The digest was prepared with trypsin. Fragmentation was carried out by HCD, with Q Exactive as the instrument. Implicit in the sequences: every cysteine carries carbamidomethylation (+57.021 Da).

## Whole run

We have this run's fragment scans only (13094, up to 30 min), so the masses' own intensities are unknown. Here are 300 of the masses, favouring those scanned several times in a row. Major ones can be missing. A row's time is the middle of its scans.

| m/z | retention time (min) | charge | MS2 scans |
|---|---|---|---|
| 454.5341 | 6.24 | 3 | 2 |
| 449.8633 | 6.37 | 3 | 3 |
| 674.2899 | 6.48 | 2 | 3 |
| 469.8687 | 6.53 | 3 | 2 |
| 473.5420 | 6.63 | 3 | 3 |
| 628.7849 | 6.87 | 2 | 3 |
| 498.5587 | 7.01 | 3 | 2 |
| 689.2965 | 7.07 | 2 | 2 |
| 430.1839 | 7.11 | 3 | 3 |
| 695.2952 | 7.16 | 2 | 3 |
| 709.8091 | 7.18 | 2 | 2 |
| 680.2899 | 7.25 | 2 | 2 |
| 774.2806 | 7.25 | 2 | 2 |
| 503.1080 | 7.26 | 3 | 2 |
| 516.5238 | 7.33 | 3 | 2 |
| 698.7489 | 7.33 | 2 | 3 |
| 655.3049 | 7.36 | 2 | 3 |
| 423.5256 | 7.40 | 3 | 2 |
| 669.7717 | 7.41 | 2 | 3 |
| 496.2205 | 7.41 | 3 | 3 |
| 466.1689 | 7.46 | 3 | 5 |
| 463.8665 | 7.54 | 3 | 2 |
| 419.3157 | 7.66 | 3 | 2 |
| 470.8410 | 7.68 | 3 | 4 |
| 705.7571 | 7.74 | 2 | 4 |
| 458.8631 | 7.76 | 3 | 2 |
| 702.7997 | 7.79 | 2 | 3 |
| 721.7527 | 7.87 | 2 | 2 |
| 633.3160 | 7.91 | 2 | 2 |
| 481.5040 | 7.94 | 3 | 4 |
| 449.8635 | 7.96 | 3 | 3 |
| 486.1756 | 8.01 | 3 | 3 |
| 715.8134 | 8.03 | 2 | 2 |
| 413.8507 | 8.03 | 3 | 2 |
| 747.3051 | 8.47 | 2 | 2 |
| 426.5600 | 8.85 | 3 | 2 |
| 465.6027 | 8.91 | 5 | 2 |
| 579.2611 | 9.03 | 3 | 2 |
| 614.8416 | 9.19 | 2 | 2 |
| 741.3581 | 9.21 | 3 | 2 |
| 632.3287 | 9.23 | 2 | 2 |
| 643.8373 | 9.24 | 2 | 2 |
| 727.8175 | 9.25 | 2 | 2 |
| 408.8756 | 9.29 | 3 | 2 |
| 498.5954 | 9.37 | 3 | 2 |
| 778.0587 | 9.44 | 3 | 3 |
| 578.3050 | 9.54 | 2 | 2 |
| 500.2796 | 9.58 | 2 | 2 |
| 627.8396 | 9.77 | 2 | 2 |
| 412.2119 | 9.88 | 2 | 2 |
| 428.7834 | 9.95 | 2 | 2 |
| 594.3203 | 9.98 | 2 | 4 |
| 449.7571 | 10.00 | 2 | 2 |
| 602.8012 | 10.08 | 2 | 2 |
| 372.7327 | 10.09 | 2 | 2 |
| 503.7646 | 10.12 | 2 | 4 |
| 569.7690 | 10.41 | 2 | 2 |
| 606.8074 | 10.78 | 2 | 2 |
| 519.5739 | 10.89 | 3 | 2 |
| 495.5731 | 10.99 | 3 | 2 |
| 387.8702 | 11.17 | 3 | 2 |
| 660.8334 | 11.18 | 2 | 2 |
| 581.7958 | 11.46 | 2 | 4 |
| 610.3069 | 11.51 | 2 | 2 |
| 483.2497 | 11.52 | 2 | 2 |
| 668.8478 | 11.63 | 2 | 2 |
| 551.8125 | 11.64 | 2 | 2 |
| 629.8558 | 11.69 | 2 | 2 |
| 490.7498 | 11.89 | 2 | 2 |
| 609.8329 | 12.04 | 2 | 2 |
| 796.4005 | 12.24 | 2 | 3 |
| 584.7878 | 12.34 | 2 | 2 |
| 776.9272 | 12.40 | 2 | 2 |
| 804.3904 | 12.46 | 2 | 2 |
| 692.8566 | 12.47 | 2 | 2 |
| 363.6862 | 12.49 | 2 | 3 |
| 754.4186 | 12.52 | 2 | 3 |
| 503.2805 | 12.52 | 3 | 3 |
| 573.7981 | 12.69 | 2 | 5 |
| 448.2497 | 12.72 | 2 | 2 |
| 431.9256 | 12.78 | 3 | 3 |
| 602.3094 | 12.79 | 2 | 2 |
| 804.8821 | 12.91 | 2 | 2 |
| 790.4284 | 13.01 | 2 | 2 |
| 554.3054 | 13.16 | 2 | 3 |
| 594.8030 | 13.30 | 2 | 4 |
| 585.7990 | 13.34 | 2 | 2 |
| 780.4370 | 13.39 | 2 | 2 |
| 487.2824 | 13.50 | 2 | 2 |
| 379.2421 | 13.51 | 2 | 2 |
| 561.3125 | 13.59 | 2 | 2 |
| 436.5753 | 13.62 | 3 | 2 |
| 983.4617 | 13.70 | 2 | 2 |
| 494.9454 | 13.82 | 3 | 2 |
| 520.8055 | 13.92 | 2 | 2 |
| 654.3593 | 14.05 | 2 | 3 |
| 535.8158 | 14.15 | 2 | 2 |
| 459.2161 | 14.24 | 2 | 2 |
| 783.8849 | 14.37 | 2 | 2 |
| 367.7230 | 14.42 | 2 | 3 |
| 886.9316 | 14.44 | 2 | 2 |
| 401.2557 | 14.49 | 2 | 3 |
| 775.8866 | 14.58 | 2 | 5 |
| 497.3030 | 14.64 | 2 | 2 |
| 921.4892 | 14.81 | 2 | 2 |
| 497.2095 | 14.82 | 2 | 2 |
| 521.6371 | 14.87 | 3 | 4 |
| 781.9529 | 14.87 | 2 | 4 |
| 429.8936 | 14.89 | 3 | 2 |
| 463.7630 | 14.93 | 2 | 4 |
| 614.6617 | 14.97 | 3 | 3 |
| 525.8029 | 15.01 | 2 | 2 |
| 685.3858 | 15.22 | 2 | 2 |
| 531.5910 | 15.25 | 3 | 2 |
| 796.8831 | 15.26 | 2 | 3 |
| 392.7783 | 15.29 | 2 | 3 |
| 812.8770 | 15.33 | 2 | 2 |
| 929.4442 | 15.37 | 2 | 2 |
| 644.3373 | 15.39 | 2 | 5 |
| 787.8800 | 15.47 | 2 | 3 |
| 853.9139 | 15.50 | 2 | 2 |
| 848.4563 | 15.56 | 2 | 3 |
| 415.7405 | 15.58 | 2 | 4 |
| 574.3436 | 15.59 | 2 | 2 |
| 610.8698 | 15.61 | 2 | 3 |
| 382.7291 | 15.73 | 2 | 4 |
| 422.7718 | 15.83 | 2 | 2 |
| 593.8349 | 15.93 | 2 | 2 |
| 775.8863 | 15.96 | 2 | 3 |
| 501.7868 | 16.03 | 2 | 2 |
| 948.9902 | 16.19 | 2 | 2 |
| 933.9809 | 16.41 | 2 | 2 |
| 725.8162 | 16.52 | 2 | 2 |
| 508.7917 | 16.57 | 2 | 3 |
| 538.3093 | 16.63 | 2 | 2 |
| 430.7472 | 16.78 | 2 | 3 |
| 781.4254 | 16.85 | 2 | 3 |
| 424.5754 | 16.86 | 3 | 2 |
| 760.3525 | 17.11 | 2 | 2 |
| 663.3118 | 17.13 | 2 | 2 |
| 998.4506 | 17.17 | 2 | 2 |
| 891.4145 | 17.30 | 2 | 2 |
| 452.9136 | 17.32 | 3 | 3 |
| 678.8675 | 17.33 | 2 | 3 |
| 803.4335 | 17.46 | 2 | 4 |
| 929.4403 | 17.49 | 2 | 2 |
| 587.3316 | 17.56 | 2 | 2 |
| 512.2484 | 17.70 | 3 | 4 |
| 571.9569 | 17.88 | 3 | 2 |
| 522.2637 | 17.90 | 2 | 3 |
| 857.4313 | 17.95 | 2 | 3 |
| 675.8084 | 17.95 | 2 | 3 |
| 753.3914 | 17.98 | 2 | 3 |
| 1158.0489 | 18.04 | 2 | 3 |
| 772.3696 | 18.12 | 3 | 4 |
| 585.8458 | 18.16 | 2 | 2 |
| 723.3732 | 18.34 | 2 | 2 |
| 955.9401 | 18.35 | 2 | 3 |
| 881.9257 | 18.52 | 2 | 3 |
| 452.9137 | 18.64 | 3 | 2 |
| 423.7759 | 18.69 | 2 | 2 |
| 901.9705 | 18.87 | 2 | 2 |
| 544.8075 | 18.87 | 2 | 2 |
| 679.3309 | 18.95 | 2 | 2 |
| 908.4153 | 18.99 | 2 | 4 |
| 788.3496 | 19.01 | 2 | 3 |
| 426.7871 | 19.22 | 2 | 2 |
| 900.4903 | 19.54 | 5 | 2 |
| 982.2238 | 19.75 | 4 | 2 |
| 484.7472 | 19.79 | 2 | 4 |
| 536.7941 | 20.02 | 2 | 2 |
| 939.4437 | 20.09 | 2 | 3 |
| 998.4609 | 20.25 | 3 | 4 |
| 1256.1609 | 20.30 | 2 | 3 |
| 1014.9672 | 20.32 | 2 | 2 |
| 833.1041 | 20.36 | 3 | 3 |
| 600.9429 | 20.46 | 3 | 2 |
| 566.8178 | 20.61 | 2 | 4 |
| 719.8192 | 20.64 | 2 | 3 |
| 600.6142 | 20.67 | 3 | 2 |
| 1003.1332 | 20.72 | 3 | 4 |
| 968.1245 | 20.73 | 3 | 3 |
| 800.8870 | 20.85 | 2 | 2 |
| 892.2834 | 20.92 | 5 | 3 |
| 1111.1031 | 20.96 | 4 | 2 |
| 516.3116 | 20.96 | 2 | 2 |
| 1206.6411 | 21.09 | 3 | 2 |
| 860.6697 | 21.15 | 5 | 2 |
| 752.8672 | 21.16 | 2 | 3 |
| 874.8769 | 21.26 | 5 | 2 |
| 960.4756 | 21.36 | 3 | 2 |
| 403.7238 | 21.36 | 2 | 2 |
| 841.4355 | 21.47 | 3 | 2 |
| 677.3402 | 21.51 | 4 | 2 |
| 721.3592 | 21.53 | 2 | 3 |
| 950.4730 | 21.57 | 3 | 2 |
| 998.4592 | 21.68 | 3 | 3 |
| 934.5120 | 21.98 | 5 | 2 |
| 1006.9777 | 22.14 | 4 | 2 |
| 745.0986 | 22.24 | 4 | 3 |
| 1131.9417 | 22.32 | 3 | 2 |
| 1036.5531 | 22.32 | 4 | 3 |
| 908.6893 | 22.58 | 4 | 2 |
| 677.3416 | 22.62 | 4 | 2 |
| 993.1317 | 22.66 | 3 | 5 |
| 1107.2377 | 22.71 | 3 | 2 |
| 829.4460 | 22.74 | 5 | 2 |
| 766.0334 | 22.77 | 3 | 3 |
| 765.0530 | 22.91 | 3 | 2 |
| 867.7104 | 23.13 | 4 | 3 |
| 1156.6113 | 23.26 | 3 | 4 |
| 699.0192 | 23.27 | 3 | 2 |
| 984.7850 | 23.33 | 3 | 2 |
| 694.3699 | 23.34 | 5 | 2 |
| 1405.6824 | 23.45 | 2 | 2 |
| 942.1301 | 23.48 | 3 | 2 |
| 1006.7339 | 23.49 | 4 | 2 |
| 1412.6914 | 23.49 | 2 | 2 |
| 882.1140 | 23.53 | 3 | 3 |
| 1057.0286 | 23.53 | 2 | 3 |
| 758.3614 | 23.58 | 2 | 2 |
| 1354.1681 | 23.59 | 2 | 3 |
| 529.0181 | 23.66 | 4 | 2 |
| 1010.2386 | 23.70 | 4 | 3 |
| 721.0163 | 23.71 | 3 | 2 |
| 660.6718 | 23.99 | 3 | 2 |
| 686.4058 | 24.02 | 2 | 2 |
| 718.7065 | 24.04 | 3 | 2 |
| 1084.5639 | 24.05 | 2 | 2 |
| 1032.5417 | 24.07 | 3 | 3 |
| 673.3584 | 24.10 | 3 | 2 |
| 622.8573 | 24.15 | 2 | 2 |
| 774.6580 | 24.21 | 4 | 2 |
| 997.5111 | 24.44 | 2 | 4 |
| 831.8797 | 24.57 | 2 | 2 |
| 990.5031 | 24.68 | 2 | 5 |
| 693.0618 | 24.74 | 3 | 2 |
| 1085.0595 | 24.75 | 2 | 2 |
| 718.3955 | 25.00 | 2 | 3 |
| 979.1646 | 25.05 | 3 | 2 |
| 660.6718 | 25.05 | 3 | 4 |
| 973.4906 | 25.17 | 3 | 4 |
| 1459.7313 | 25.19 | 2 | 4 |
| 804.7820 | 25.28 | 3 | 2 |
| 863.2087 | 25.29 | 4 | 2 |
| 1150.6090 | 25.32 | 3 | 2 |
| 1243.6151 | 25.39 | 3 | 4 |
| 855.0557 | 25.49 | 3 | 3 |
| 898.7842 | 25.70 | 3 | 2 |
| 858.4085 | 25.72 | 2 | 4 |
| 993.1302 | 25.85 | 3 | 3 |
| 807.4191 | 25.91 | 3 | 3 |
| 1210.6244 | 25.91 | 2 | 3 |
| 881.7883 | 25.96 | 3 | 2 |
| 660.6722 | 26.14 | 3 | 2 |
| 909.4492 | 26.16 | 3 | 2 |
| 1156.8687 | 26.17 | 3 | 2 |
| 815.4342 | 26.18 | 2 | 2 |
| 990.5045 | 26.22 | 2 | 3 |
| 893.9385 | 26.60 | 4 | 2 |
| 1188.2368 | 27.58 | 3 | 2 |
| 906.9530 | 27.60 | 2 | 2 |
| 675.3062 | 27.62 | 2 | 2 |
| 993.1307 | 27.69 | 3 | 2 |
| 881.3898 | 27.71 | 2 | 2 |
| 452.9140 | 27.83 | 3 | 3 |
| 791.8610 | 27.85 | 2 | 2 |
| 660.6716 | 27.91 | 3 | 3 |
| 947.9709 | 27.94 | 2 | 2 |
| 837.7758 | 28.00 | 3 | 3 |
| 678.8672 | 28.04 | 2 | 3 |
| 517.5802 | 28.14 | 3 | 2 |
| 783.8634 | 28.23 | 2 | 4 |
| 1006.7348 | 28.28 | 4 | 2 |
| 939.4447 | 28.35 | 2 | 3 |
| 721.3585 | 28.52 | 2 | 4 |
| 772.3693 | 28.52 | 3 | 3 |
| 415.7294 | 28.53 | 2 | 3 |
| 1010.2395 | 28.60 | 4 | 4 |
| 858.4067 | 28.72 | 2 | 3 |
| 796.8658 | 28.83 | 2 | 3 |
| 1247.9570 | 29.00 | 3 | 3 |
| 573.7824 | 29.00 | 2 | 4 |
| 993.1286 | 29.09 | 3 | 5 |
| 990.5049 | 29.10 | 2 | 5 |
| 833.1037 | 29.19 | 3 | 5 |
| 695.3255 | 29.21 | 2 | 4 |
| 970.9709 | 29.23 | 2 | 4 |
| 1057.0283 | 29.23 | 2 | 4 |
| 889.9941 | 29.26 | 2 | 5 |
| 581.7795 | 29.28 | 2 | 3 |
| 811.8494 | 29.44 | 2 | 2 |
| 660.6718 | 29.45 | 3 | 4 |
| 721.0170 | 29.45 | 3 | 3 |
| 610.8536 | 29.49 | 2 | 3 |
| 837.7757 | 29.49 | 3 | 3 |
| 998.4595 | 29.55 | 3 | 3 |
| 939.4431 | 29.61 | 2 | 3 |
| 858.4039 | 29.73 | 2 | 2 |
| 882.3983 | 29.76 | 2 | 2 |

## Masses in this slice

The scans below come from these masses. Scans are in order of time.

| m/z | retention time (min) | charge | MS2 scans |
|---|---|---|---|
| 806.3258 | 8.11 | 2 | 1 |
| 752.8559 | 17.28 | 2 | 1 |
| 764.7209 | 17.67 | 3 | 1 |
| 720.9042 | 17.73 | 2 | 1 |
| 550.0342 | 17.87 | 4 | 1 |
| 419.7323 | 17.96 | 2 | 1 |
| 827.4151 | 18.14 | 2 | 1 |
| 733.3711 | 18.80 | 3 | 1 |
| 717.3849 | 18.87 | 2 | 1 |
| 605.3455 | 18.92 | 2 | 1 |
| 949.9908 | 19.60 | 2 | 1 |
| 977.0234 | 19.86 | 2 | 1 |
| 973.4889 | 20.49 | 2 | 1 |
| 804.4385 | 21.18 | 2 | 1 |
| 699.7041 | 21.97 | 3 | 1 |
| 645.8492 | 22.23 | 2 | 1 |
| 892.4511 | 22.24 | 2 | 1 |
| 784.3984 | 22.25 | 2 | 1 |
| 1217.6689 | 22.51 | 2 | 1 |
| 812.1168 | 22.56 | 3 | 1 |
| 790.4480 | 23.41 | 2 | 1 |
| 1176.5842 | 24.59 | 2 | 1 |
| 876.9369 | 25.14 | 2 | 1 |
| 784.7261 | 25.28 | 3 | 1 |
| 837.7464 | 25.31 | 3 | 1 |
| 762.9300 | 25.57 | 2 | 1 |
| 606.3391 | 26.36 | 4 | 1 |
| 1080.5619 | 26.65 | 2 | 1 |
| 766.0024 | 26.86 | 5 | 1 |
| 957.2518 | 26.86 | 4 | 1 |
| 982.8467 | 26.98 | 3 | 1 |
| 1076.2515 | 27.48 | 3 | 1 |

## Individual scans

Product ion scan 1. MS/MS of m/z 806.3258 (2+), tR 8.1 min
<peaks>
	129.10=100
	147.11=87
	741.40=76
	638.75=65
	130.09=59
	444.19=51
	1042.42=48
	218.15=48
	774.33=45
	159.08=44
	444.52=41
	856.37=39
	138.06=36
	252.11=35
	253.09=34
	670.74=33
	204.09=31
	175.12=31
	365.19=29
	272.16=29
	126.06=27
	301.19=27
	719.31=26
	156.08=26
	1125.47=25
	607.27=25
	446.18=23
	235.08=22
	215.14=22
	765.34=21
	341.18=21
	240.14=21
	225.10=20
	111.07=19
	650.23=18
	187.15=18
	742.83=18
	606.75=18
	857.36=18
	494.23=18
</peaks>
Interpreted peaks: {"129.10": "y1-H2O", "130.09": "y1-NH3", "147.11": "y1", "159.08": "b2", "218.15": "y2", "272.16": "b3", "301.19": "y3-CH4SO", "341.18": "b4-H2O", "365.19": "y3", "494.23": "y4", "719.31": "y6-CH4SO", "774.33": "prec-CH4SO^2", "856.37": "y7-CH4SO", "1042.42": "y9-CH4SO"}
Best candidate: TGLSM(ox)GEHCEEM(ox)AK (high, 90%)

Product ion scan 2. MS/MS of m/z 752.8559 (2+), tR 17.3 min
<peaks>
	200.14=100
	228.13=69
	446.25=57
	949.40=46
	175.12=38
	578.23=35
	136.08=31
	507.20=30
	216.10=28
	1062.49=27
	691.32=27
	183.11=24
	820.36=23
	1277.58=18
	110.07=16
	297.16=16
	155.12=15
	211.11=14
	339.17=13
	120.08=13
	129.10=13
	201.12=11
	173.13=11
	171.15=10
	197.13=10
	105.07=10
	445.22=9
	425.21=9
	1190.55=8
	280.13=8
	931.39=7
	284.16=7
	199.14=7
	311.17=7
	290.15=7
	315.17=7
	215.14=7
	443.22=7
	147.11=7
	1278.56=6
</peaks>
Interpreted peaks: {"173.13": "int(LS-CO)", "175.12": "y1", "183.11": "int(LS-H2O)", "200.14": "a2", "201.12": "int(LS)", "211.11": "b2-NH3", "216.10": "int(SQ)", "228.13": "b2", "290.15": "y2", "297.16": "b3-H2O", "315.17": "b3", "425.21": "b4-H2O", "443.22": "b4", "507.20": "y4", "578.23": "y5", "691.32": "y6", "820.36": "y7", "931.39": "y8-H2O", "949.40": "y8", "1062.49": "y9", "1190.55": "y10", "1277.58": "y11"}
Best candidate: NLSQIEELAGCDR (very high, 99%)

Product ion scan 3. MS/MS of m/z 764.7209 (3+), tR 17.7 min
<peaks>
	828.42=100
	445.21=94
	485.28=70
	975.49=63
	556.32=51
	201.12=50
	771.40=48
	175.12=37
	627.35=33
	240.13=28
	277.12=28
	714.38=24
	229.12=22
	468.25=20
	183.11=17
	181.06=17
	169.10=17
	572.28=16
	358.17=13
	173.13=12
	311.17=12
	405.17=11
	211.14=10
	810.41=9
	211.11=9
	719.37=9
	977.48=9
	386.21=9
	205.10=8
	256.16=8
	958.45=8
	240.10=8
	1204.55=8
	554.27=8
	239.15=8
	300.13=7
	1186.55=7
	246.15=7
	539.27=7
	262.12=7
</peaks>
Interpreted peaks: {"169.10": "int(PA)", "175.12": "y1", "201.12": "a2", "205.10": "int(FG)", "211.11": "b2-H2O", "229.12": "b2", "240.13": "int(AAP)", "246.15": "y2", "262.12": "int(FGG)", "277.12": "int(FE)", "300.13": "int(PAM)", "311.17": "int(AAPA)", "358.17": "b3-H2O", "386.21": "y9^2", "405.17": "int(FEQ)", "468.25": "y5-NH3", "485.28": "y5", "556.32": "y6", "627.35": "y7", "714.38": "y8", "771.40": "y9", "810.41": "y10-H2O", "828.42": "y10", "975.49": "y11", "1186.55": "b11-H2O", "1204.55": "b11"}
Best candidate: EVFEQKPAMGSIFGGSAAPAAAR (very high, 99%)

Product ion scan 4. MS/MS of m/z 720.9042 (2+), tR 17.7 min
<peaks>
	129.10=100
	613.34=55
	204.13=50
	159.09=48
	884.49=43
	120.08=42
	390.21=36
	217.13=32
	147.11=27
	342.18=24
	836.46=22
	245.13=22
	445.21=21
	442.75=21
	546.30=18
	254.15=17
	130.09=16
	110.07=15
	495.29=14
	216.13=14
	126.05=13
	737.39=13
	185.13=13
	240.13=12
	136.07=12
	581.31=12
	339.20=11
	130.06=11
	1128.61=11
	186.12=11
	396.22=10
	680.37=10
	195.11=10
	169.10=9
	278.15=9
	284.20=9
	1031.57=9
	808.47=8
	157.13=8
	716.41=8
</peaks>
Interpreted peaks: {"120.08": "F immonium", "129.10": "y1-H2O", "130.09": "y1-NH3", "147.11": "y1", "159.09": "W immonium", "169.10": "int(PA)", "186.12": "y2-H2O", "195.11": "int(PP)", "204.13": "y2", "216.13": "b2", "217.13": "int(PF-CO)", "240.13": "int(PAA)", "245.13": "int(PF)", "339.20": "int(PAAV)", "342.18": "int(PPF)", "390.21": "y3", "396.22": "int(PAAVG)", "442.75": "y9^2", "495.29": "int(PAAVGV)", "546.30": "y5", "581.31": "int(PPFPAA)", "613.34": "y12^2", "716.41": "y7", "884.49": "y9", "1031.57": "y10", "1128.61": "y11"}
Best candidate: SKPPFPAAVGVWGK (very high, 99%)

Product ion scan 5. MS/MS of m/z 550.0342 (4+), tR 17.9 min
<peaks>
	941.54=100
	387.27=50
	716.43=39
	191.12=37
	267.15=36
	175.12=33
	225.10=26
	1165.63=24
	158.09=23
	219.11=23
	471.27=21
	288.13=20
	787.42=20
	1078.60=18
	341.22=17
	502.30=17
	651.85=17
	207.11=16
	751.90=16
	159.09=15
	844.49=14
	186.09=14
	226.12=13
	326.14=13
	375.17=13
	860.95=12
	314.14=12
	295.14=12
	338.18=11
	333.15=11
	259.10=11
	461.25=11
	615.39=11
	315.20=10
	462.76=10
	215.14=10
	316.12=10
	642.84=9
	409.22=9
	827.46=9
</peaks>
Interpreted peaks: {"158.09": "y1-NH3", "175.12": "y1", "186.09": "int(NA)", "191.12": "int(AF-CO)", "215.14": "int(TL)", "219.11": "int(AF)", "225.10": "int(HS)", "226.12": "int(PQ)", "259.10": "b3", "267.15": "int(FF-CO)", "295.14": "int(FF)", "333.15": "int(NAF)", "338.18": "int(SIH)", "387.27": "y3", "409.22": "int(ASIH)", "462.76": "y8-NH3^2", "471.27": "y8^2", "502.30": "y4", "615.39": "y5", "642.84": "y11-H2O^2", "651.85": "y11^2", "716.43": "y6", "751.90": "y13^2", "787.42": "y14^2", "827.46": "y7-NH3", "844.49": "y7", "860.95": "y15^2", "941.54": "y8", "1078.60": "y9", "1165.63": "y10"}
Best candidate: GSNAFFASIHSHPQTLDVLR (very high, 99%)

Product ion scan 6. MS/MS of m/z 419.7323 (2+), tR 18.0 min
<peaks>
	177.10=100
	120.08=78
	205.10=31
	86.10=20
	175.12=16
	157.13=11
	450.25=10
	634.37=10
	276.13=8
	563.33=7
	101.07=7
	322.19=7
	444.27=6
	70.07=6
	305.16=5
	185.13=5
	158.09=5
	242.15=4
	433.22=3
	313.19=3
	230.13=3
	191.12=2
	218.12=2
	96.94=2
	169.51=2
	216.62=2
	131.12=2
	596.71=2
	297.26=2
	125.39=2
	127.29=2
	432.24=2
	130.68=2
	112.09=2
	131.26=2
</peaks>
Interpreted peaks: {"86.10": "L/I immonium", "101.07": "Q immonium", "112.09": "R-NH3 immonium", "120.08": "F immonium", "157.13": "int(AL-CO)", "158.09": "y1-NH3", "175.12": "y1", "177.10": "a2", "185.13": "int(AL)", "205.10": "b2", "242.15": "int(LQ)", "276.13": "b3", "305.16": "y2-NH3", "313.19": "int(ALQ)", "322.19": "y2", "433.22": "y3-NH3", "450.25": "y3", "563.33": "y4", "634.37": "y5"}
Best candidate: GFALQFR (very high, 99%)

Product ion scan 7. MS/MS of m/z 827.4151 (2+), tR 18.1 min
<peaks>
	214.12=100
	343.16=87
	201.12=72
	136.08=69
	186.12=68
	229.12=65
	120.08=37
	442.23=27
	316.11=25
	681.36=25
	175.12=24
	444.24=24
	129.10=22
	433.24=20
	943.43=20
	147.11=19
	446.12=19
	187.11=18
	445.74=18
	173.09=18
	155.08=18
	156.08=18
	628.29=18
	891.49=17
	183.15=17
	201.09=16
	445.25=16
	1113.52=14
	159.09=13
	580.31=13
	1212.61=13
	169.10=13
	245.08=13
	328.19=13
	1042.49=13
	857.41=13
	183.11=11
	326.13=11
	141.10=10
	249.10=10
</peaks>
Interpreted peaks: {"120.08": "F immonium", "156.08": "y1", "169.10": "int(VS-H2O)", "183.11": "int(SI-H2O)", "186.12": "a2", "187.11": "int(VS)", "201.12": "int(SI)", "214.12": "b2", "229.12": "int(VE)", "326.13": "b3-NH3", "328.19": "int(VEV)", "343.16": "b3", "442.23": "b4", "628.29": "y5", "943.43": "y8", "1042.49": "y9", "1113.52": "y10", "1212.61": "y11"}
Best candidate: NVEVVAVSIDSHFTH (very high, 99%)

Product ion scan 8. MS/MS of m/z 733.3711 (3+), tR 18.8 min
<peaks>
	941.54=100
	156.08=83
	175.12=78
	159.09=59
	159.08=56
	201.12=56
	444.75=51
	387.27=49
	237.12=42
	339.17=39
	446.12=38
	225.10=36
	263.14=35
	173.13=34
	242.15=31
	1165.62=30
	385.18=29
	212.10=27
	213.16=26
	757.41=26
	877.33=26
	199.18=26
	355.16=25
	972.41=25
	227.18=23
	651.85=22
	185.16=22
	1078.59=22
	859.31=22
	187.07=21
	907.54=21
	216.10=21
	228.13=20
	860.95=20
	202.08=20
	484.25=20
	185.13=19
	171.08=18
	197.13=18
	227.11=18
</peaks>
Relative to scan 5, this peptide measures about 0.98 Da heavier. Recurring here: scan 5's y1, y3, y8, y9, y10, y11^2 and y15^2.
Interpreted peaks: {"175.12": "y1", "387.27": "y3", "651.85": "y11^2", "860.95": "y15^2", "941.54": "y8", "1078.59": "y9", "1165.62": "y10"}
Best candidate: GSN(deam)AFFASIHSHPQTLDVLR (high, 85%)

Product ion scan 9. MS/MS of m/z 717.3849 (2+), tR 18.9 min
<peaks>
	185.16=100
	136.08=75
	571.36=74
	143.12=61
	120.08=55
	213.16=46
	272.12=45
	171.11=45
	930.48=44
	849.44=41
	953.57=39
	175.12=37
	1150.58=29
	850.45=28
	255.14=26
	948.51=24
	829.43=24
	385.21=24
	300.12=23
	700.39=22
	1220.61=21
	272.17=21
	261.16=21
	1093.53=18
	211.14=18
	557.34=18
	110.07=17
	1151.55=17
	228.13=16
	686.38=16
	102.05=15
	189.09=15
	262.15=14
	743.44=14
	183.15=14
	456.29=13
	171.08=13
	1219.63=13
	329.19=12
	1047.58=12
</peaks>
Interpreted peaks: {"102.05": "E immonium", "136.08": "Y immonium", "143.12": "a2", "171.11": "b2", "175.12": "y1", "262.15": "y2", "456.29": "y4-H2O", "571.36": "y5", "700.39": "y6", "829.43": "y7", "930.48": "y8", "1093.53": "y9", "1150.58": "y10"}
Best candidate: GILGYTEEPLVSR (very high, 99%)

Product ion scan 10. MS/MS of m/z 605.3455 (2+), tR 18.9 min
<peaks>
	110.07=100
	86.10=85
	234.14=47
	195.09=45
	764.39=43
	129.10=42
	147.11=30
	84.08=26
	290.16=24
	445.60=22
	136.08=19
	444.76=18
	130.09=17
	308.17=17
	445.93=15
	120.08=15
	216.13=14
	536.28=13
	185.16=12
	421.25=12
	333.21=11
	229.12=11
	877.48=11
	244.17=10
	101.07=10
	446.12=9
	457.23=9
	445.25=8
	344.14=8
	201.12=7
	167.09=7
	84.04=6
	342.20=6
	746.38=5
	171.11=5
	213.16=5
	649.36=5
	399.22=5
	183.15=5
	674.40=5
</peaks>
Interpreted peaks: {"84.08": "K-NH3 immonium", "86.10": "L/I immonium", "110.07": "H immonium", "129.10": "y1-H2O", "130.09": "y1-NH3", "147.11": "y1", "167.09": "a2", "171.11": "int(GL)", "185.16": "int(IV-CO)", "195.09": "b2", "201.12": "int(ID-CO)", "213.16": "int(IV)", "216.13": "y2-H2O", "229.12": "int(ID)", "234.14": "y2", "290.16": "b3-H2O", "308.17": "b3", "333.21": "y3", "342.20": "int(LID)", "344.14": "int(DLD)", "399.22": "int(GLID)", "421.25": "b4", "457.23": "int(IDLD)", "536.28": "b5", "649.36": "b6", "674.40": "y6", "746.38": "b7-H2O", "764.39": "b7", "877.48": "b8"}
Best candidate: HGLIDLDIVSK (very high, 99%)

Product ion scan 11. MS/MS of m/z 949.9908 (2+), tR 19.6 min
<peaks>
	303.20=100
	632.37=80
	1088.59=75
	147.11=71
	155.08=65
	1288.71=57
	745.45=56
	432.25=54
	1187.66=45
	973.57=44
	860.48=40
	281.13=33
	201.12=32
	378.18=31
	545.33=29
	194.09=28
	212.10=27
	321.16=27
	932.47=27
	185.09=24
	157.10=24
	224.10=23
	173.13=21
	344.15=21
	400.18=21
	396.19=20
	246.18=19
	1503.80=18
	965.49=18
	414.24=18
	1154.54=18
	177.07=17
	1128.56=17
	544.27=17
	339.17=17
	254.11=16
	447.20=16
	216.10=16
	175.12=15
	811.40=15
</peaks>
Interpreted peaks: {"147.11": "y1", "155.08": "b2", "157.10": "int(GV)", "173.13": "int(TV-CO)", "185.09": "int(PS)", "194.09": "b3-H2O", "201.12": "int(TV)", "212.10": "b3", "216.10": "int(SQ)", "246.18": "y2", "303.20": "y3", "339.17": "int(PGPS)", "344.15": "int(DLD)", "378.18": "b5-H2O", "396.19": "b5", "400.18": "int(PSSQ)", "414.24": "y4-H2O", "432.25": "y4", "545.33": "y5", "632.37": "y6", "745.45": "y7", "811.40": "b9", "860.48": "y8", "973.57": "y9", "1088.59": "y10", "1154.54": "b12", "1187.66": "y11", "1288.71": "y12", "1503.80": "y14"}
Best candidate: GPGPSSQTVDLDISLEGVK (very high, 99%)

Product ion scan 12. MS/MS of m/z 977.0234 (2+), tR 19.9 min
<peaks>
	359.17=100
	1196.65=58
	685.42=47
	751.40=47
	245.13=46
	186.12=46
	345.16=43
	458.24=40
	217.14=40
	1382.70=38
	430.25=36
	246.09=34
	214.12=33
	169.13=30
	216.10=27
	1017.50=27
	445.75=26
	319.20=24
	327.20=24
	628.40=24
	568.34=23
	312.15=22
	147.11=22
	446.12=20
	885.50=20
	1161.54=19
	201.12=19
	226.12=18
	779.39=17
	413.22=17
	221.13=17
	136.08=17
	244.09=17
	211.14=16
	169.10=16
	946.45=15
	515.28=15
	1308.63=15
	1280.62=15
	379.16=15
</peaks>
Interpreted peaks: {"147.11": "y1", "186.12": "int(NV-CO)", "201.12": "y2-NH3", "211.14": "int(PI)", "214.12": "int(NV)", "217.14": "a2", "226.12": "int(AGP)", "245.13": "b2", "246.09": "int(MN)", "312.15": "int(PVD)", "319.20": "y3", "327.20": "int(NVI)", "345.16": "int(MNV)", "359.17": "b3", "430.25": "a4", "458.24": "b4", "628.40": "y6", "685.42": "y7", "885.50": "y9", "1196.65": "y12", "1382.70": "y14"}
Best candidate: IMNVIGEPVDEAGPIVTAK (very high, 99%)

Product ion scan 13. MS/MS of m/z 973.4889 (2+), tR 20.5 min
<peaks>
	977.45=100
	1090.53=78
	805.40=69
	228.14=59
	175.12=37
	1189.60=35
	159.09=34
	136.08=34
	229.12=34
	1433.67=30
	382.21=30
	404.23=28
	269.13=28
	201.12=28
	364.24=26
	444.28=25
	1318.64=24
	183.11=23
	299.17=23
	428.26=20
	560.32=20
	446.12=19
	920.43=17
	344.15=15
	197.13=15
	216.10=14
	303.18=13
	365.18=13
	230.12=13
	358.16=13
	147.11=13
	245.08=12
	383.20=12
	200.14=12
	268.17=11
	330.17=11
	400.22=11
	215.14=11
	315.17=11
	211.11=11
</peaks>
Interpreted peaks: {"175.12": "y1", "183.11": "int(VT-H2O)", "197.13": "int(TL-H2O)", "200.14": "a2", "201.12": "int(VT)", "211.11": "b2-NH3", "215.14": "int(TL)", "228.14": "b2", "229.12": "int(LD)", "230.12": "int(TGA)", "245.08": "int(DE)", "299.17": "b3", "303.18": "y3", "315.17": "int(GVTG)", "330.17": "int(TLD)", "344.15": "int(DEV)", "358.16": "int(LDE)", "382.21": "b4-H2O", "383.20": "b4-NH3", "400.22": "b4", "404.23": "y4", "560.32": "y6", "805.40": "y8", "920.43": "y9", "977.45": "y10", "1090.53": "y11", "1189.60": "y12", "1318.64": "y13", "1433.67": "y14"}
Best candidate: LNATLDEVLGDNMGVTGAR (very high, 99%)

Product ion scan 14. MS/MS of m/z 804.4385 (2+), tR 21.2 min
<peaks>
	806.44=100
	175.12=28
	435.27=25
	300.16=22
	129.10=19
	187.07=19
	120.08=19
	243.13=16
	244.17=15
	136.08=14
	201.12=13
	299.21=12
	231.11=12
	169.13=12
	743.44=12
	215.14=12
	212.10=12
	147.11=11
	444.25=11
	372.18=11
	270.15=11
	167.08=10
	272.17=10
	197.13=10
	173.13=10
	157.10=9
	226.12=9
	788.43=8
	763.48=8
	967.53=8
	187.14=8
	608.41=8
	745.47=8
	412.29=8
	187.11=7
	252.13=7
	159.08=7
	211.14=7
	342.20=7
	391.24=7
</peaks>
Interpreted peaks: {"120.08": "F immonium", "129.10": "y1-H2O", "147.11": "y1", "159.08": "a2", "187.07": "b2", "244.17": "y2", "300.16": "b3", "342.20": "int(LEV)", "391.24": "y3", "788.43": "b7", "967.53": "y8"}
Best candidate: GELLEVFSVDKFPK (very high, 99%)

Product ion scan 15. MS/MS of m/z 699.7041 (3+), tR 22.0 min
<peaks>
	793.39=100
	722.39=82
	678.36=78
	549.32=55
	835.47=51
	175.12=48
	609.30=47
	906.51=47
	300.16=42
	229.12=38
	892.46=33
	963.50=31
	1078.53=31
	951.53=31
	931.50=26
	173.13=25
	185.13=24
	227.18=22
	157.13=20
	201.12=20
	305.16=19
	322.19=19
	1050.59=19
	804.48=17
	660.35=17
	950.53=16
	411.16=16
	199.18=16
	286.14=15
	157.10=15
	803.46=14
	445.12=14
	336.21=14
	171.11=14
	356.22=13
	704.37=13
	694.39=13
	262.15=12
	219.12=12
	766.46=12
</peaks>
Interpreted peaks: {"157.13": "int(IA-CO)", "171.11": "int(AV)", "175.12": "y1", "185.13": "int(IA)", "199.18": "int(LI-CO)", "201.12": "int(DL-CO)", "227.18": "int(LI)", "229.12": "int(DL)", "286.14": "int(DAV)", "300.16": "int(ADL)", "305.16": "y2-NH3", "322.19": "y2", "336.21": "b3", "411.16": "int(HSAD)", "549.32": "y5", "609.30": "b6", "660.35": "y6-H2O", "678.36": "y6", "694.39": "a7", "704.37": "b7-H2O", "722.39": "b7", "793.39": "y7", "835.47": "b8", "892.46": "y8", "906.51": "b9", "963.50": "y9", "1078.53": "y10"}
Best candidate: VVHSADLIALDAVDEGGIFR (very high, 99%)

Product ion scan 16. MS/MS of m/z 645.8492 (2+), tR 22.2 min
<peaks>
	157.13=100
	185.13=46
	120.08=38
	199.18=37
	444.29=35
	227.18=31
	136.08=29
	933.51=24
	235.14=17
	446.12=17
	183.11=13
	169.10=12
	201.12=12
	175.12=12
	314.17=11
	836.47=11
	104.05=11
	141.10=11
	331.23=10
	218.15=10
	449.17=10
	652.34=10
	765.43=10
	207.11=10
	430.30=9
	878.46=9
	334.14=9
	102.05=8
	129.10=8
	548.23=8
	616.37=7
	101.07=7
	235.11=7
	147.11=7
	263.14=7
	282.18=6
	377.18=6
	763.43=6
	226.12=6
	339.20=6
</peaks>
Interpreted peaks: {"102.05": "E immonium", "120.08": "F immonium", "129.10": "y1-H2O", "147.11": "y1", "157.13": "a2", "185.13": "b2", "201.12": "y2-NH3", "218.15": "y2", "314.17": "b3", "331.23": "y3", "334.14": "int(DFA)", "430.30": "y4", "449.17": "int(DFAD)", "616.37": "y6", "763.43": "y7", "878.46": "y8"}
Best candidate: AIEVDFADVLAK (very high, 99%)

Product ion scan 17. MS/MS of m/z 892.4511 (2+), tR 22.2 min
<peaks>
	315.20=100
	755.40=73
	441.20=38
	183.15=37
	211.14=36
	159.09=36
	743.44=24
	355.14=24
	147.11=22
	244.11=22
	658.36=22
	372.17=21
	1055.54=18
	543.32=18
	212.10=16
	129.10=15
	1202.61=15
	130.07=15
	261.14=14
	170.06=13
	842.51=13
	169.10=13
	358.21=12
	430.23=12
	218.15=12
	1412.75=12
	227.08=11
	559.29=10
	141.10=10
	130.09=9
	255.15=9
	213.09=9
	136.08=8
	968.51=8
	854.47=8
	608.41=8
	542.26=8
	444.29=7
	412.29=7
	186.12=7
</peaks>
Interpreted peaks: {"129.10": "y1-H2O", "130.09": "y1-NH3", "141.10": "int(PA-CO)", "147.11": "y1", "159.09": "W immonium", "169.10": "int(PA)", "183.15": "int(PL-CO)", "211.14": "int(PL)", "213.09": "int(PD)", "218.15": "y2", "244.11": "b2", "315.20": "y3", "355.14": "b3-NH3", "358.21": "int(PLF)", "372.17": "b3", "430.23": "y4", "441.20": "int(PDLD)", "543.32": "y5", "559.29": "int(PLFSN)", "658.36": "y12^2", "755.40": "y7", "854.47": "y8", "968.51": "y9", "1055.54": "y10", "1202.61": "y11", "1412.75": "y13"}
Best candidate: WGQPLFSNVPDLDPAK (very high, 99%)

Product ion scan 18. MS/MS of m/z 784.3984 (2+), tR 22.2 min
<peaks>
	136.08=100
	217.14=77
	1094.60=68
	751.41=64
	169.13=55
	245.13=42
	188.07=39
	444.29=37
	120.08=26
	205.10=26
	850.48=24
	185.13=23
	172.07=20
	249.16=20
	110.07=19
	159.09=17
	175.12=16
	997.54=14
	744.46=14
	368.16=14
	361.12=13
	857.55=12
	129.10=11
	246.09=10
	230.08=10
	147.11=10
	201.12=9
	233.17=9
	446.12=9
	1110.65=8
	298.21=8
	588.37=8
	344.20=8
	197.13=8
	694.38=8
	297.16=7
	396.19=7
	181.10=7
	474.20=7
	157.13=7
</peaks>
Interpreted peaks: {"120.08": "F immonium", "175.12": "y1", "217.14": "a2", "245.13": "b2", "344.20": "int(PFV)", "361.12": "int(MND)", "474.20": "b4", "694.38": "y6", "751.41": "y7", "850.48": "y8", "997.54": "y9", "1094.60": "y10"}
Best candidate: IMNDPFVGSLTFAR (very high, 99%)

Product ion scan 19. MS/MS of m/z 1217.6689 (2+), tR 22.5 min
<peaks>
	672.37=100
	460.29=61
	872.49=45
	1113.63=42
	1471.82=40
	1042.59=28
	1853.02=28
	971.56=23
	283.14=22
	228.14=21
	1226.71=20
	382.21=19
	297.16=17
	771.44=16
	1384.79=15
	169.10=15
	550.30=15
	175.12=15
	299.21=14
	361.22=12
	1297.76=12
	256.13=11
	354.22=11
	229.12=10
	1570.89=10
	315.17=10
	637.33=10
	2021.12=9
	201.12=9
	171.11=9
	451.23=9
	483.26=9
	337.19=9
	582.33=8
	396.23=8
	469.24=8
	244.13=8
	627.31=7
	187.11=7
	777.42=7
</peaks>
Interpreted peaks: no assignments
Best candidate: unknown

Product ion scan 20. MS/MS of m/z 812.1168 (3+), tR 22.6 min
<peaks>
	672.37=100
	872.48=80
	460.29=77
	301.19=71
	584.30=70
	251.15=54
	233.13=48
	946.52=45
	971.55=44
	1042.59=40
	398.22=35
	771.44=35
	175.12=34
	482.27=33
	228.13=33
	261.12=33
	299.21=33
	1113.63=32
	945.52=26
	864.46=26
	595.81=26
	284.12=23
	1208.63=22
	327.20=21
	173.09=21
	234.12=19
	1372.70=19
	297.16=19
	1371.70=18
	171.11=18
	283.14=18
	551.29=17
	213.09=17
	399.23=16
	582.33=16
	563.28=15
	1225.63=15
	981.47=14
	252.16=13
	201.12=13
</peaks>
Interpreted peaks: no assignments
Best candidate: no reliable match

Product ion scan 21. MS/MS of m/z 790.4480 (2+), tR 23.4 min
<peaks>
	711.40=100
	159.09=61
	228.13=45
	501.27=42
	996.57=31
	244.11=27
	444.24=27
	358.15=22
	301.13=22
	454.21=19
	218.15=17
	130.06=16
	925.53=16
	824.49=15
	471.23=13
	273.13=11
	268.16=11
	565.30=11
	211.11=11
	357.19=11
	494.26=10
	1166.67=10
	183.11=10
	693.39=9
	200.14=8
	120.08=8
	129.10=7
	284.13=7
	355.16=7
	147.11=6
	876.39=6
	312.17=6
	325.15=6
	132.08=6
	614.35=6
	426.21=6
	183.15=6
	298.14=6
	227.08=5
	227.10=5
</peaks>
Interpreted peaks: {"129.10": "y1-H2O", "147.11": "y1", "159.09": "W immonium", "200.14": "a2", "211.11": "b2-NH3", "218.15": "y2", "227.10": "int(PE)", "228.13": "b2", "244.11": "int(WG)", "268.16": "int(PLG)", "273.13": "int(NW-CO)", "298.14": "int(PEA)", "301.13": "int(NW)", "355.16": "int(GPEA)", "357.19": "int(WGI)", "358.15": "int(NWG)", "444.24": "y4", "454.21": "b4-NH3", "471.23": "b4", "494.26": "int(PLGPE)", "501.27": "y5", "565.30": "int(PLGPEA)", "614.35": "y6", "693.39": "y7-H2O", "711.40": "y7", "824.49": "y8", "925.53": "y9", "996.57": "y10", "1166.67": "y12"}
Best candidate: INWGIATLPLGPEAK (very high, 99%)

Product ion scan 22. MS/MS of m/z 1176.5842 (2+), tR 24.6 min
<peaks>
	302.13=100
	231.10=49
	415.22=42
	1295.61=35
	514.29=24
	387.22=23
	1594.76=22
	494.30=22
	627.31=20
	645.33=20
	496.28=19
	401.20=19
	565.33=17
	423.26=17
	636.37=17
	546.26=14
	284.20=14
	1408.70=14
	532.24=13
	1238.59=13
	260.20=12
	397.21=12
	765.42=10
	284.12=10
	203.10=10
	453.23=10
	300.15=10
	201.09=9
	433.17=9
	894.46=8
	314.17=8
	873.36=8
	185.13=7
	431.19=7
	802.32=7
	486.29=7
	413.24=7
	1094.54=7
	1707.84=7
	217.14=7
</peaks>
Interpreted peaks: {"185.13": "int(AI)", "201.09": "int(EA)", "203.10": "a2", "231.10": "b2", "260.20": "y2", "284.12": "b3-H2O", "284.20": "int(AIV)", "300.15": "int(IGE)", "302.13": "b3", "314.17": "int(EAI)", "387.22": "a4", "397.21": "b4-H2O", "413.24": "int(EAIV)", "415.22": "b4", "423.26": "y3", "431.19": "int(MIGE)", "486.29": "a5", "494.30": "y4", "496.28": "b5-H2O", "514.29": "b5", "565.33": "y5", "627.31": "b6-H2O", "636.37": "y6", "645.33": "b6", "765.42": "y7", "894.46": "y8", "1094.54": "y10", "1238.59": "y12", "1295.61": "y13", "1408.70": "y14", "1594.76": "y16", "1707.84": "y17"}
Best candidate: TEAIVMIGEIGGSAEEEAAAYIK (very high, 99%)

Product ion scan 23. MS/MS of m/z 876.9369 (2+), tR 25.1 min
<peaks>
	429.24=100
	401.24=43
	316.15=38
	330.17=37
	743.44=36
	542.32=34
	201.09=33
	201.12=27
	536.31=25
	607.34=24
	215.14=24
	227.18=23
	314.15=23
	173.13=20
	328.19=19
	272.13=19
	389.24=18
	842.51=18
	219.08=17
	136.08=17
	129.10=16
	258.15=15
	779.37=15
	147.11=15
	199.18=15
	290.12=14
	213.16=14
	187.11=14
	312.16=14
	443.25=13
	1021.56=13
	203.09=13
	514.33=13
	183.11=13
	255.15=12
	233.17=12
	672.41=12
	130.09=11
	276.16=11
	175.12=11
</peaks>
Interpreted peaks: {"129.10": "y1-H2O", "130.09": "y1-NH3", "147.11": "y1", "173.13": "a2", "183.11": "b2-H2O", "201.12": "b2", "258.15": "y2-H2O", "272.13": "int(AEA)", "276.16": "y2", "290.12": "int(SMA)", "314.15": "b3-H2O", "389.24": "y3", "536.31": "y4", "607.34": "y5", "1021.56": "y9"}
Best candidate: ISMAEAEAETIAFLEK (high, 90%)

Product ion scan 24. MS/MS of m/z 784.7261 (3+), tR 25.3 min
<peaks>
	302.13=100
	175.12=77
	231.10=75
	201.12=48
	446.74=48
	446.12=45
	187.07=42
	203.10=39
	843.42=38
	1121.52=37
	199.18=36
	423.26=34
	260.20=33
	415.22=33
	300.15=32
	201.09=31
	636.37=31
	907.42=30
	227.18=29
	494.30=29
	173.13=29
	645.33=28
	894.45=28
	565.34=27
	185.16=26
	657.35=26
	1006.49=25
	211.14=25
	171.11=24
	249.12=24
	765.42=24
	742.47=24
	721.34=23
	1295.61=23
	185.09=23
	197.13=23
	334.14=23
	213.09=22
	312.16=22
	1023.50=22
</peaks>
The same neutral mass as scan 22, at another charge. The peaks in common include scan 22's y2, y3, y4, y5, y6, y7, y8 and y13.
Interpreted peaks: {"171.11": "int(IG)", "187.07": "int(GE)", "201.09": "int(EA)", "203.10": "a2", "213.09": "b2-H2O", "231.10": "b2", "260.20": "y2", "300.15": "int(IGE)", "302.13": "b3", "415.22": "b4", "423.26": "y3", "494.30": "y4", "565.34": "y5", "636.37": "y6", "645.33": "b6", "765.42": "y7", "894.45": "y8", "1006.49": "y9-NH3", "1023.50": "y9", "1295.61": "y13"}
Best candidate: TEAIVMIGEIGGSAEEEAAAYIK (very high, 99%)

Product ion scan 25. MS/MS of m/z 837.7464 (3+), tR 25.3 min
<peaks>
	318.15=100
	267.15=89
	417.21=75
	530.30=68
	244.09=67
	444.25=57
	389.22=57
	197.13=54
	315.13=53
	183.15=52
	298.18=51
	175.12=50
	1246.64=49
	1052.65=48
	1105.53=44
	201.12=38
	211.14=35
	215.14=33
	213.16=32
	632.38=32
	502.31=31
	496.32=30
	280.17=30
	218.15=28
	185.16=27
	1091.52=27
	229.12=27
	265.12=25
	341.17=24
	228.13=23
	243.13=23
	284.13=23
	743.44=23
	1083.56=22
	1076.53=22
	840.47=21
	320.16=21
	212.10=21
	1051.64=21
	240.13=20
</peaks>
Interpreted peaks: {"267.15": "a2", "496.32": "y4", "840.47": "y7", "1083.56": "y9"}
Best candidate: FFPGYVLVQMDMNEGTWHLVK (low, 60%)

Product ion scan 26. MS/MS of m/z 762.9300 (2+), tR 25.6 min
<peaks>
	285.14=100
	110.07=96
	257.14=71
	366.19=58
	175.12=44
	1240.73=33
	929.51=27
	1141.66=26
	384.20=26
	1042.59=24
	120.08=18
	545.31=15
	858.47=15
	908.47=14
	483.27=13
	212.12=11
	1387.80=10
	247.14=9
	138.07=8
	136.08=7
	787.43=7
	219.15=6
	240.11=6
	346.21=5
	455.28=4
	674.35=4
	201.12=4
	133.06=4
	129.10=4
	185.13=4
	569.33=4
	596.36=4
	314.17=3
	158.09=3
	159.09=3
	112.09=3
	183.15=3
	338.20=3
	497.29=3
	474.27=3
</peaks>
Interpreted peaks: {"110.07": "H immonium", "112.09": "R-NH3 immonium", "120.08": "F immonium", "158.09": "y1-NH3", "175.12": "y1", "185.13": "int(LA)", "219.15": "int(FV-CO)", "247.14": "int(FV)", "257.14": "a2", "285.14": "b2", "314.17": "int(ALE)", "346.21": "int(FVV)", "366.19": "b3-H2O", "384.20": "b3", "455.28": "a4", "474.27": "y4", "483.27": "b4", "545.31": "y5", "596.36": "b5", "674.35": "y6", "787.43": "y7", "858.47": "y8", "929.51": "y9", "1042.59": "y10", "1141.66": "y11", "1240.73": "y12", "1387.80": "y13"}
Best candidate: HFVVLAALEALADR (very high, 99%)

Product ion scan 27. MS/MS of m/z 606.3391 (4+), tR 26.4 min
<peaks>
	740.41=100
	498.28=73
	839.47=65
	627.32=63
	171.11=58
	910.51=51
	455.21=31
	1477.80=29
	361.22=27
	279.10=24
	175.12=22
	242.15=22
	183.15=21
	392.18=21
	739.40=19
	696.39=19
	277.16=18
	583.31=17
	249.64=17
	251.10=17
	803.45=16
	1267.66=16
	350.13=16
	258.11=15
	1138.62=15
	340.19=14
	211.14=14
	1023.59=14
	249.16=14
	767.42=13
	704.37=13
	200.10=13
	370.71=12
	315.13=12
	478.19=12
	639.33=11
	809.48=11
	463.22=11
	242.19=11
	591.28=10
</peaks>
Interpreted peaks: {"171.11": "b2", "175.12": "y1", "183.15": "int(PL-CO)", "200.10": "int(GAA)", "211.14": "int(PL)", "242.15": "b3", "242.19": "int(IK)", "249.16": "int(YL-CO)", "249.64": "y4^2", "251.10": "int(DY-CO)", "258.11": "int(AAD)", "277.16": "int(YL)", "279.10": "int(DY)", "315.13": "int(GAAD)", "340.19": "int(PLE)", "350.13": "int(ADY)", "361.22": "y3", "370.71": "y6^2", "392.18": "int(DYL)", "455.21": "int(PLED)", "463.22": "int(ADYL)", "498.28": "y4", "591.28": "b6", "627.32": "y5", "639.33": "int(PLEDLA)", "704.37": "b7", "739.40": "y13^2", "740.41": "y6", "803.45": "y14^2", "839.47": "y7", "910.51": "y8", "1023.59": "y9", "1138.62": "y10", "1267.66": "y11", "1477.80": "y13"}
Best candidate: LGAADYLIKPLEDLAVLEHSVR (very high, 99%)

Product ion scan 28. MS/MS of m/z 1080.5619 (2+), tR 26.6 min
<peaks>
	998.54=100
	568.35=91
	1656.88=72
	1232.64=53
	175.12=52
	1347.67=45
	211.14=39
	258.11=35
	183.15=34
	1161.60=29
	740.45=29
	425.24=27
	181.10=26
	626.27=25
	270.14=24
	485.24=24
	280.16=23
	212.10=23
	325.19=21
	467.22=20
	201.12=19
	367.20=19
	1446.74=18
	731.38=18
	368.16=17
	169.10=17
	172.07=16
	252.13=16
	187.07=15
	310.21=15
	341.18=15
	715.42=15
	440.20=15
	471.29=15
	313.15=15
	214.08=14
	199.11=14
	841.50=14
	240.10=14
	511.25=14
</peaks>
Interpreted peaks: {"175.12": "y1", "214.08": "b3-H2O", "252.13": "int(TAP-H2O)", "270.14": "int(TAP)", "310.21": "int(PLV)", "313.15": "b4-H2O", "425.24": "int(PLVD)", "485.24": "b6-H2O", "731.38": "y6", "998.54": "y9", "1161.60": "y10", "1232.64": "y11", "1347.67": "y12", "1446.74": "y13", "1656.88": "y15"}
Best candidate: GSSVTAPLVDAYPAVAAWLDR selected as M+1 (high, 90%)

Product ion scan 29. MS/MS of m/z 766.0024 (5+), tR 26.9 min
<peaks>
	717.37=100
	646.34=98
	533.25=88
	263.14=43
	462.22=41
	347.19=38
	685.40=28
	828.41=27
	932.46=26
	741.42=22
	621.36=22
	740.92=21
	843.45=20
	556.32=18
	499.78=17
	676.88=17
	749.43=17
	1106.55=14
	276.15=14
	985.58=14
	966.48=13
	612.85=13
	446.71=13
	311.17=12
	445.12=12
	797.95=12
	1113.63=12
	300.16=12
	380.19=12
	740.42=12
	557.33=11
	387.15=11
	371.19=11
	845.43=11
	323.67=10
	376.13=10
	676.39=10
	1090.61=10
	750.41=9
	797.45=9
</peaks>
Interpreted peaks: {"276.15": "y2", "300.16": "int(LAD)", "311.17": "int(PVN)", "323.67": "y6^2", "347.19": "y3", "371.19": "int(ALAD)", "376.13": "int(CSQ)", "380.19": "int(LEH)", "387.15": "int(ADAE)", "462.22": "y4", "499.78": "b9-NH3^2", "533.25": "y5", "556.32": "b10-NH3^2", "612.85": "b11-NH3^2", "621.36": "b11^2", "646.34": "y6", "676.39": "b12-H2O^2", "676.88": "b12-NH3^2", "685.40": "b12^2", "717.37": "y7", "740.42": "b13-H2O^2", "740.92": "b13-NH3^2", "741.42": "b13-NH3^2 M+1", "749.43": "b13^2", "797.45": "b14-NH3^2", "797.95": "b14-NH3^2 M+1", "828.41": "y8-NH3", "845.43": "y8", "932.46": "y9", "1090.61": "b20-NH3^2"}
Best candidate: QKPVNTPLHLLQQLSGSLLEHLESACSQALADAEK (high, 90%)

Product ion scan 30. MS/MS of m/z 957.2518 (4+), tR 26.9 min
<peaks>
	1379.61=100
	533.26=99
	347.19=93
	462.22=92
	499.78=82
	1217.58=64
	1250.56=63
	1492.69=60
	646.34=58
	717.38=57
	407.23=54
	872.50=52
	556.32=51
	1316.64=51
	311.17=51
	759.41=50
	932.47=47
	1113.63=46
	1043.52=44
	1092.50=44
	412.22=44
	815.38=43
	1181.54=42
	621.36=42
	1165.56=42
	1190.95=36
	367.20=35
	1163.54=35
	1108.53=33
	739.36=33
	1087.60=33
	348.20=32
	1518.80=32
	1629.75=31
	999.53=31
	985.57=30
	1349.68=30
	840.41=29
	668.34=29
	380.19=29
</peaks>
Same neutral mass as scan 29, in a different charge state and at about the same time. Shared peaks include that scan's y3, y4, y5, y6, y7 and y9.
Interpreted peaks: {"311.17": "int(PVN)", "347.19": "y3", "380.19": "int(LEH)", "412.22": "int(PVNT)", "462.22": "y4", "499.78": "b9-NH3^2", "533.26": "y5", "556.32": "b10-NH3^2", "646.34": "y6", "717.38": "y7", "739.36": "y21^3", "815.38": "y15^2", "932.47": "y9", "1092.50": "y10", "1108.53": "y21^2", "1163.54": "y11", "1250.56": "y12", "1349.68": "y25^2", "1379.61": "y13", "1492.69": "y14", "1629.75": "y15"}
Best candidate: QKPVNTPLHLLQQLSGSLLEHLESACSQALADAEK (high, 90%)

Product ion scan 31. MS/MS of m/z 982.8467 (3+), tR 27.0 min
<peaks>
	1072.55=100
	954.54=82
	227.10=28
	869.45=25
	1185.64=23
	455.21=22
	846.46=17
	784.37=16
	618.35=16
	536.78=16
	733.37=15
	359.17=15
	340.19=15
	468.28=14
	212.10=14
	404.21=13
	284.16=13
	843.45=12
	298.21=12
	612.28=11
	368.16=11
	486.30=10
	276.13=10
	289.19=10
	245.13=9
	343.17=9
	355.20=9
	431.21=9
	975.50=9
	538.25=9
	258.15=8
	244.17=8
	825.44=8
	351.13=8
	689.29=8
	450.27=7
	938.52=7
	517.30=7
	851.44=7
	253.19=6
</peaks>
Interpreted peaks: {"227.10": "int(PE)", "276.13": "int(FQ)", "289.19": "y3", "298.21": "b3", "340.19": "int(IPE)", "404.21": "y4", "455.21": "int(PEID)", "468.28": "b5-H2O", "486.30": "b5", "517.30": "y5", "536.78": "y10^2", "618.35": "y6", "733.37": "y7", "825.44": "b8-H2O", "843.45": "b8", "846.46": "y8", "938.52": "b9-H2O", "975.50": "y9", "1072.55": "y10", "1185.64": "y11"}
Best candidate: LAISTLEDLADGSFQTVIPEIDTLDAAK (high, 90%)

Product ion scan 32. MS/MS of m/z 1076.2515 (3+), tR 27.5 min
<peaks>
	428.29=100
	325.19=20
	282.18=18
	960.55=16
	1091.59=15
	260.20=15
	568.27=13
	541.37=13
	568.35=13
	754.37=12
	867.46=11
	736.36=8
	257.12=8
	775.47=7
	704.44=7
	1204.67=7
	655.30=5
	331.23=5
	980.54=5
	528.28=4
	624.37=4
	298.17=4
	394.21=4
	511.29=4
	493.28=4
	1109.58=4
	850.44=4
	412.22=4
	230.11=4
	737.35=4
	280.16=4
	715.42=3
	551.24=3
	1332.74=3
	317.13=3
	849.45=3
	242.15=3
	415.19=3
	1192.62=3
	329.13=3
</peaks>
Interpreted peaks: {"230.11": "int(TQ)", "242.15": "int(QI)", "257.12": "int(QQ)", "260.20": "y2", "282.18": "int(LPA)", "317.13": "int(MGQ)", "325.19": "int(PNL)", "331.23": "y3", "412.22": "int(PNLS)", "415.19": "int(GTQQ)", "428.29": "y4", "541.37": "y5", "551.24": "b6-NH3", "568.27": "b6", "624.37": "int(PNLSVI)", "655.30": "b7", "704.44": "y6", "736.36": "b8-H2O", "737.35": "b8-NH3", "754.37": "b8", "775.47": "y7", "849.45": "b9-H2O", "867.46": "b9", "960.55": "y9", "980.54": "b10", "1091.59": "y10", "1109.58": "b11", "1192.62": "b12-H2O", "1204.67": "y11", "1332.74": "y12"}
Best candidate: AGDPNLSVILETLTALGTQQIMGQAYLPAIK (very high, 99%)

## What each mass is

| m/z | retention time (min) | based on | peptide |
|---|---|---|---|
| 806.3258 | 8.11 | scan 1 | TGLSM(ox)GEHCEEM(ox)AK |
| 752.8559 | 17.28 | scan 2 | NLSQIEELAGCDR |
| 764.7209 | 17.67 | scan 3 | EVFEQKPAMGSIFGGSAAPAAAR |
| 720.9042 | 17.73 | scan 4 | SKPPFPAAVGVWGK |
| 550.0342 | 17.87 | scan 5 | GSNAFFASIHSHPQTLDVLR |
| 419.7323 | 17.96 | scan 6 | GFALQFR |
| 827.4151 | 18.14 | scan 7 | NVEVVAVSIDSHFTH |
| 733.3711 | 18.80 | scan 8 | GSN(deam)AFFASIHSHPQTLDVLR |
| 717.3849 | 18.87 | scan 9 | GILGYTEEPLVSR |
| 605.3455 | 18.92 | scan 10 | HGLIDLDIVSK |
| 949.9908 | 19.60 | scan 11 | GPGPSSQTVDLDISLEGVK |
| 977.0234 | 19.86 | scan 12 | IMNVIGEPVDEAGPIVTAK |
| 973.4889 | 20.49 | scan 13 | LNATLDEVLGDNMGVTGAR |
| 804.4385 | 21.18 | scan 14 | GELLEVFSVDKFPK |
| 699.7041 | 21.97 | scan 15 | VVHSADLIALDAVDEGGIFR |
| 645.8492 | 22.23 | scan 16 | AIEVDFADVLAK |
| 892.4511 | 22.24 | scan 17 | WGQPLFSNVPDLDPAK |
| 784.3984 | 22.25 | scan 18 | IMNDPFVGSLTFAR |
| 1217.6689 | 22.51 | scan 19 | unassigned |
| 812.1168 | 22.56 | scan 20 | unassigned |
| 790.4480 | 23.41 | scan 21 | INWGIATLPLGPEAK |
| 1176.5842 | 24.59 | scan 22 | TEAIVMIGEIGGSAEEEAAAYIK |
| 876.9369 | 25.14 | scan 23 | ISMAEAEAETIAFLEK |
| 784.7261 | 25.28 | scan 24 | TEAIVMIGEIGGSAEEEAAAYIK |
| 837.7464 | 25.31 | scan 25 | FFPGYVLVQMDMNEGTWHLVK (uncertain) |
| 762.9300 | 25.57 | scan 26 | HFVVLAALEALADR |
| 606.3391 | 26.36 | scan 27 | LGAADYLIKPLEDLAVLEHSVR |
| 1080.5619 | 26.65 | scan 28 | GSSVTAPLVDAYPAVAAWLDR selected as M+1 |
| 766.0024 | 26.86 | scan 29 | QKPVNTPLHLLQQLSGSLLEHLESACSQALADAEK |
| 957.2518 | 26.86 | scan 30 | QKPVNTPLHLLQQLSGSLLEHLESACSQALADAEK |
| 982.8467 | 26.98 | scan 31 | LAISTLEDLADGSFQTVIPEIDTLDAAK |
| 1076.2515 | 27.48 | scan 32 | AGDPNLSVILETLTALGTQQIMGQAYLPAIK |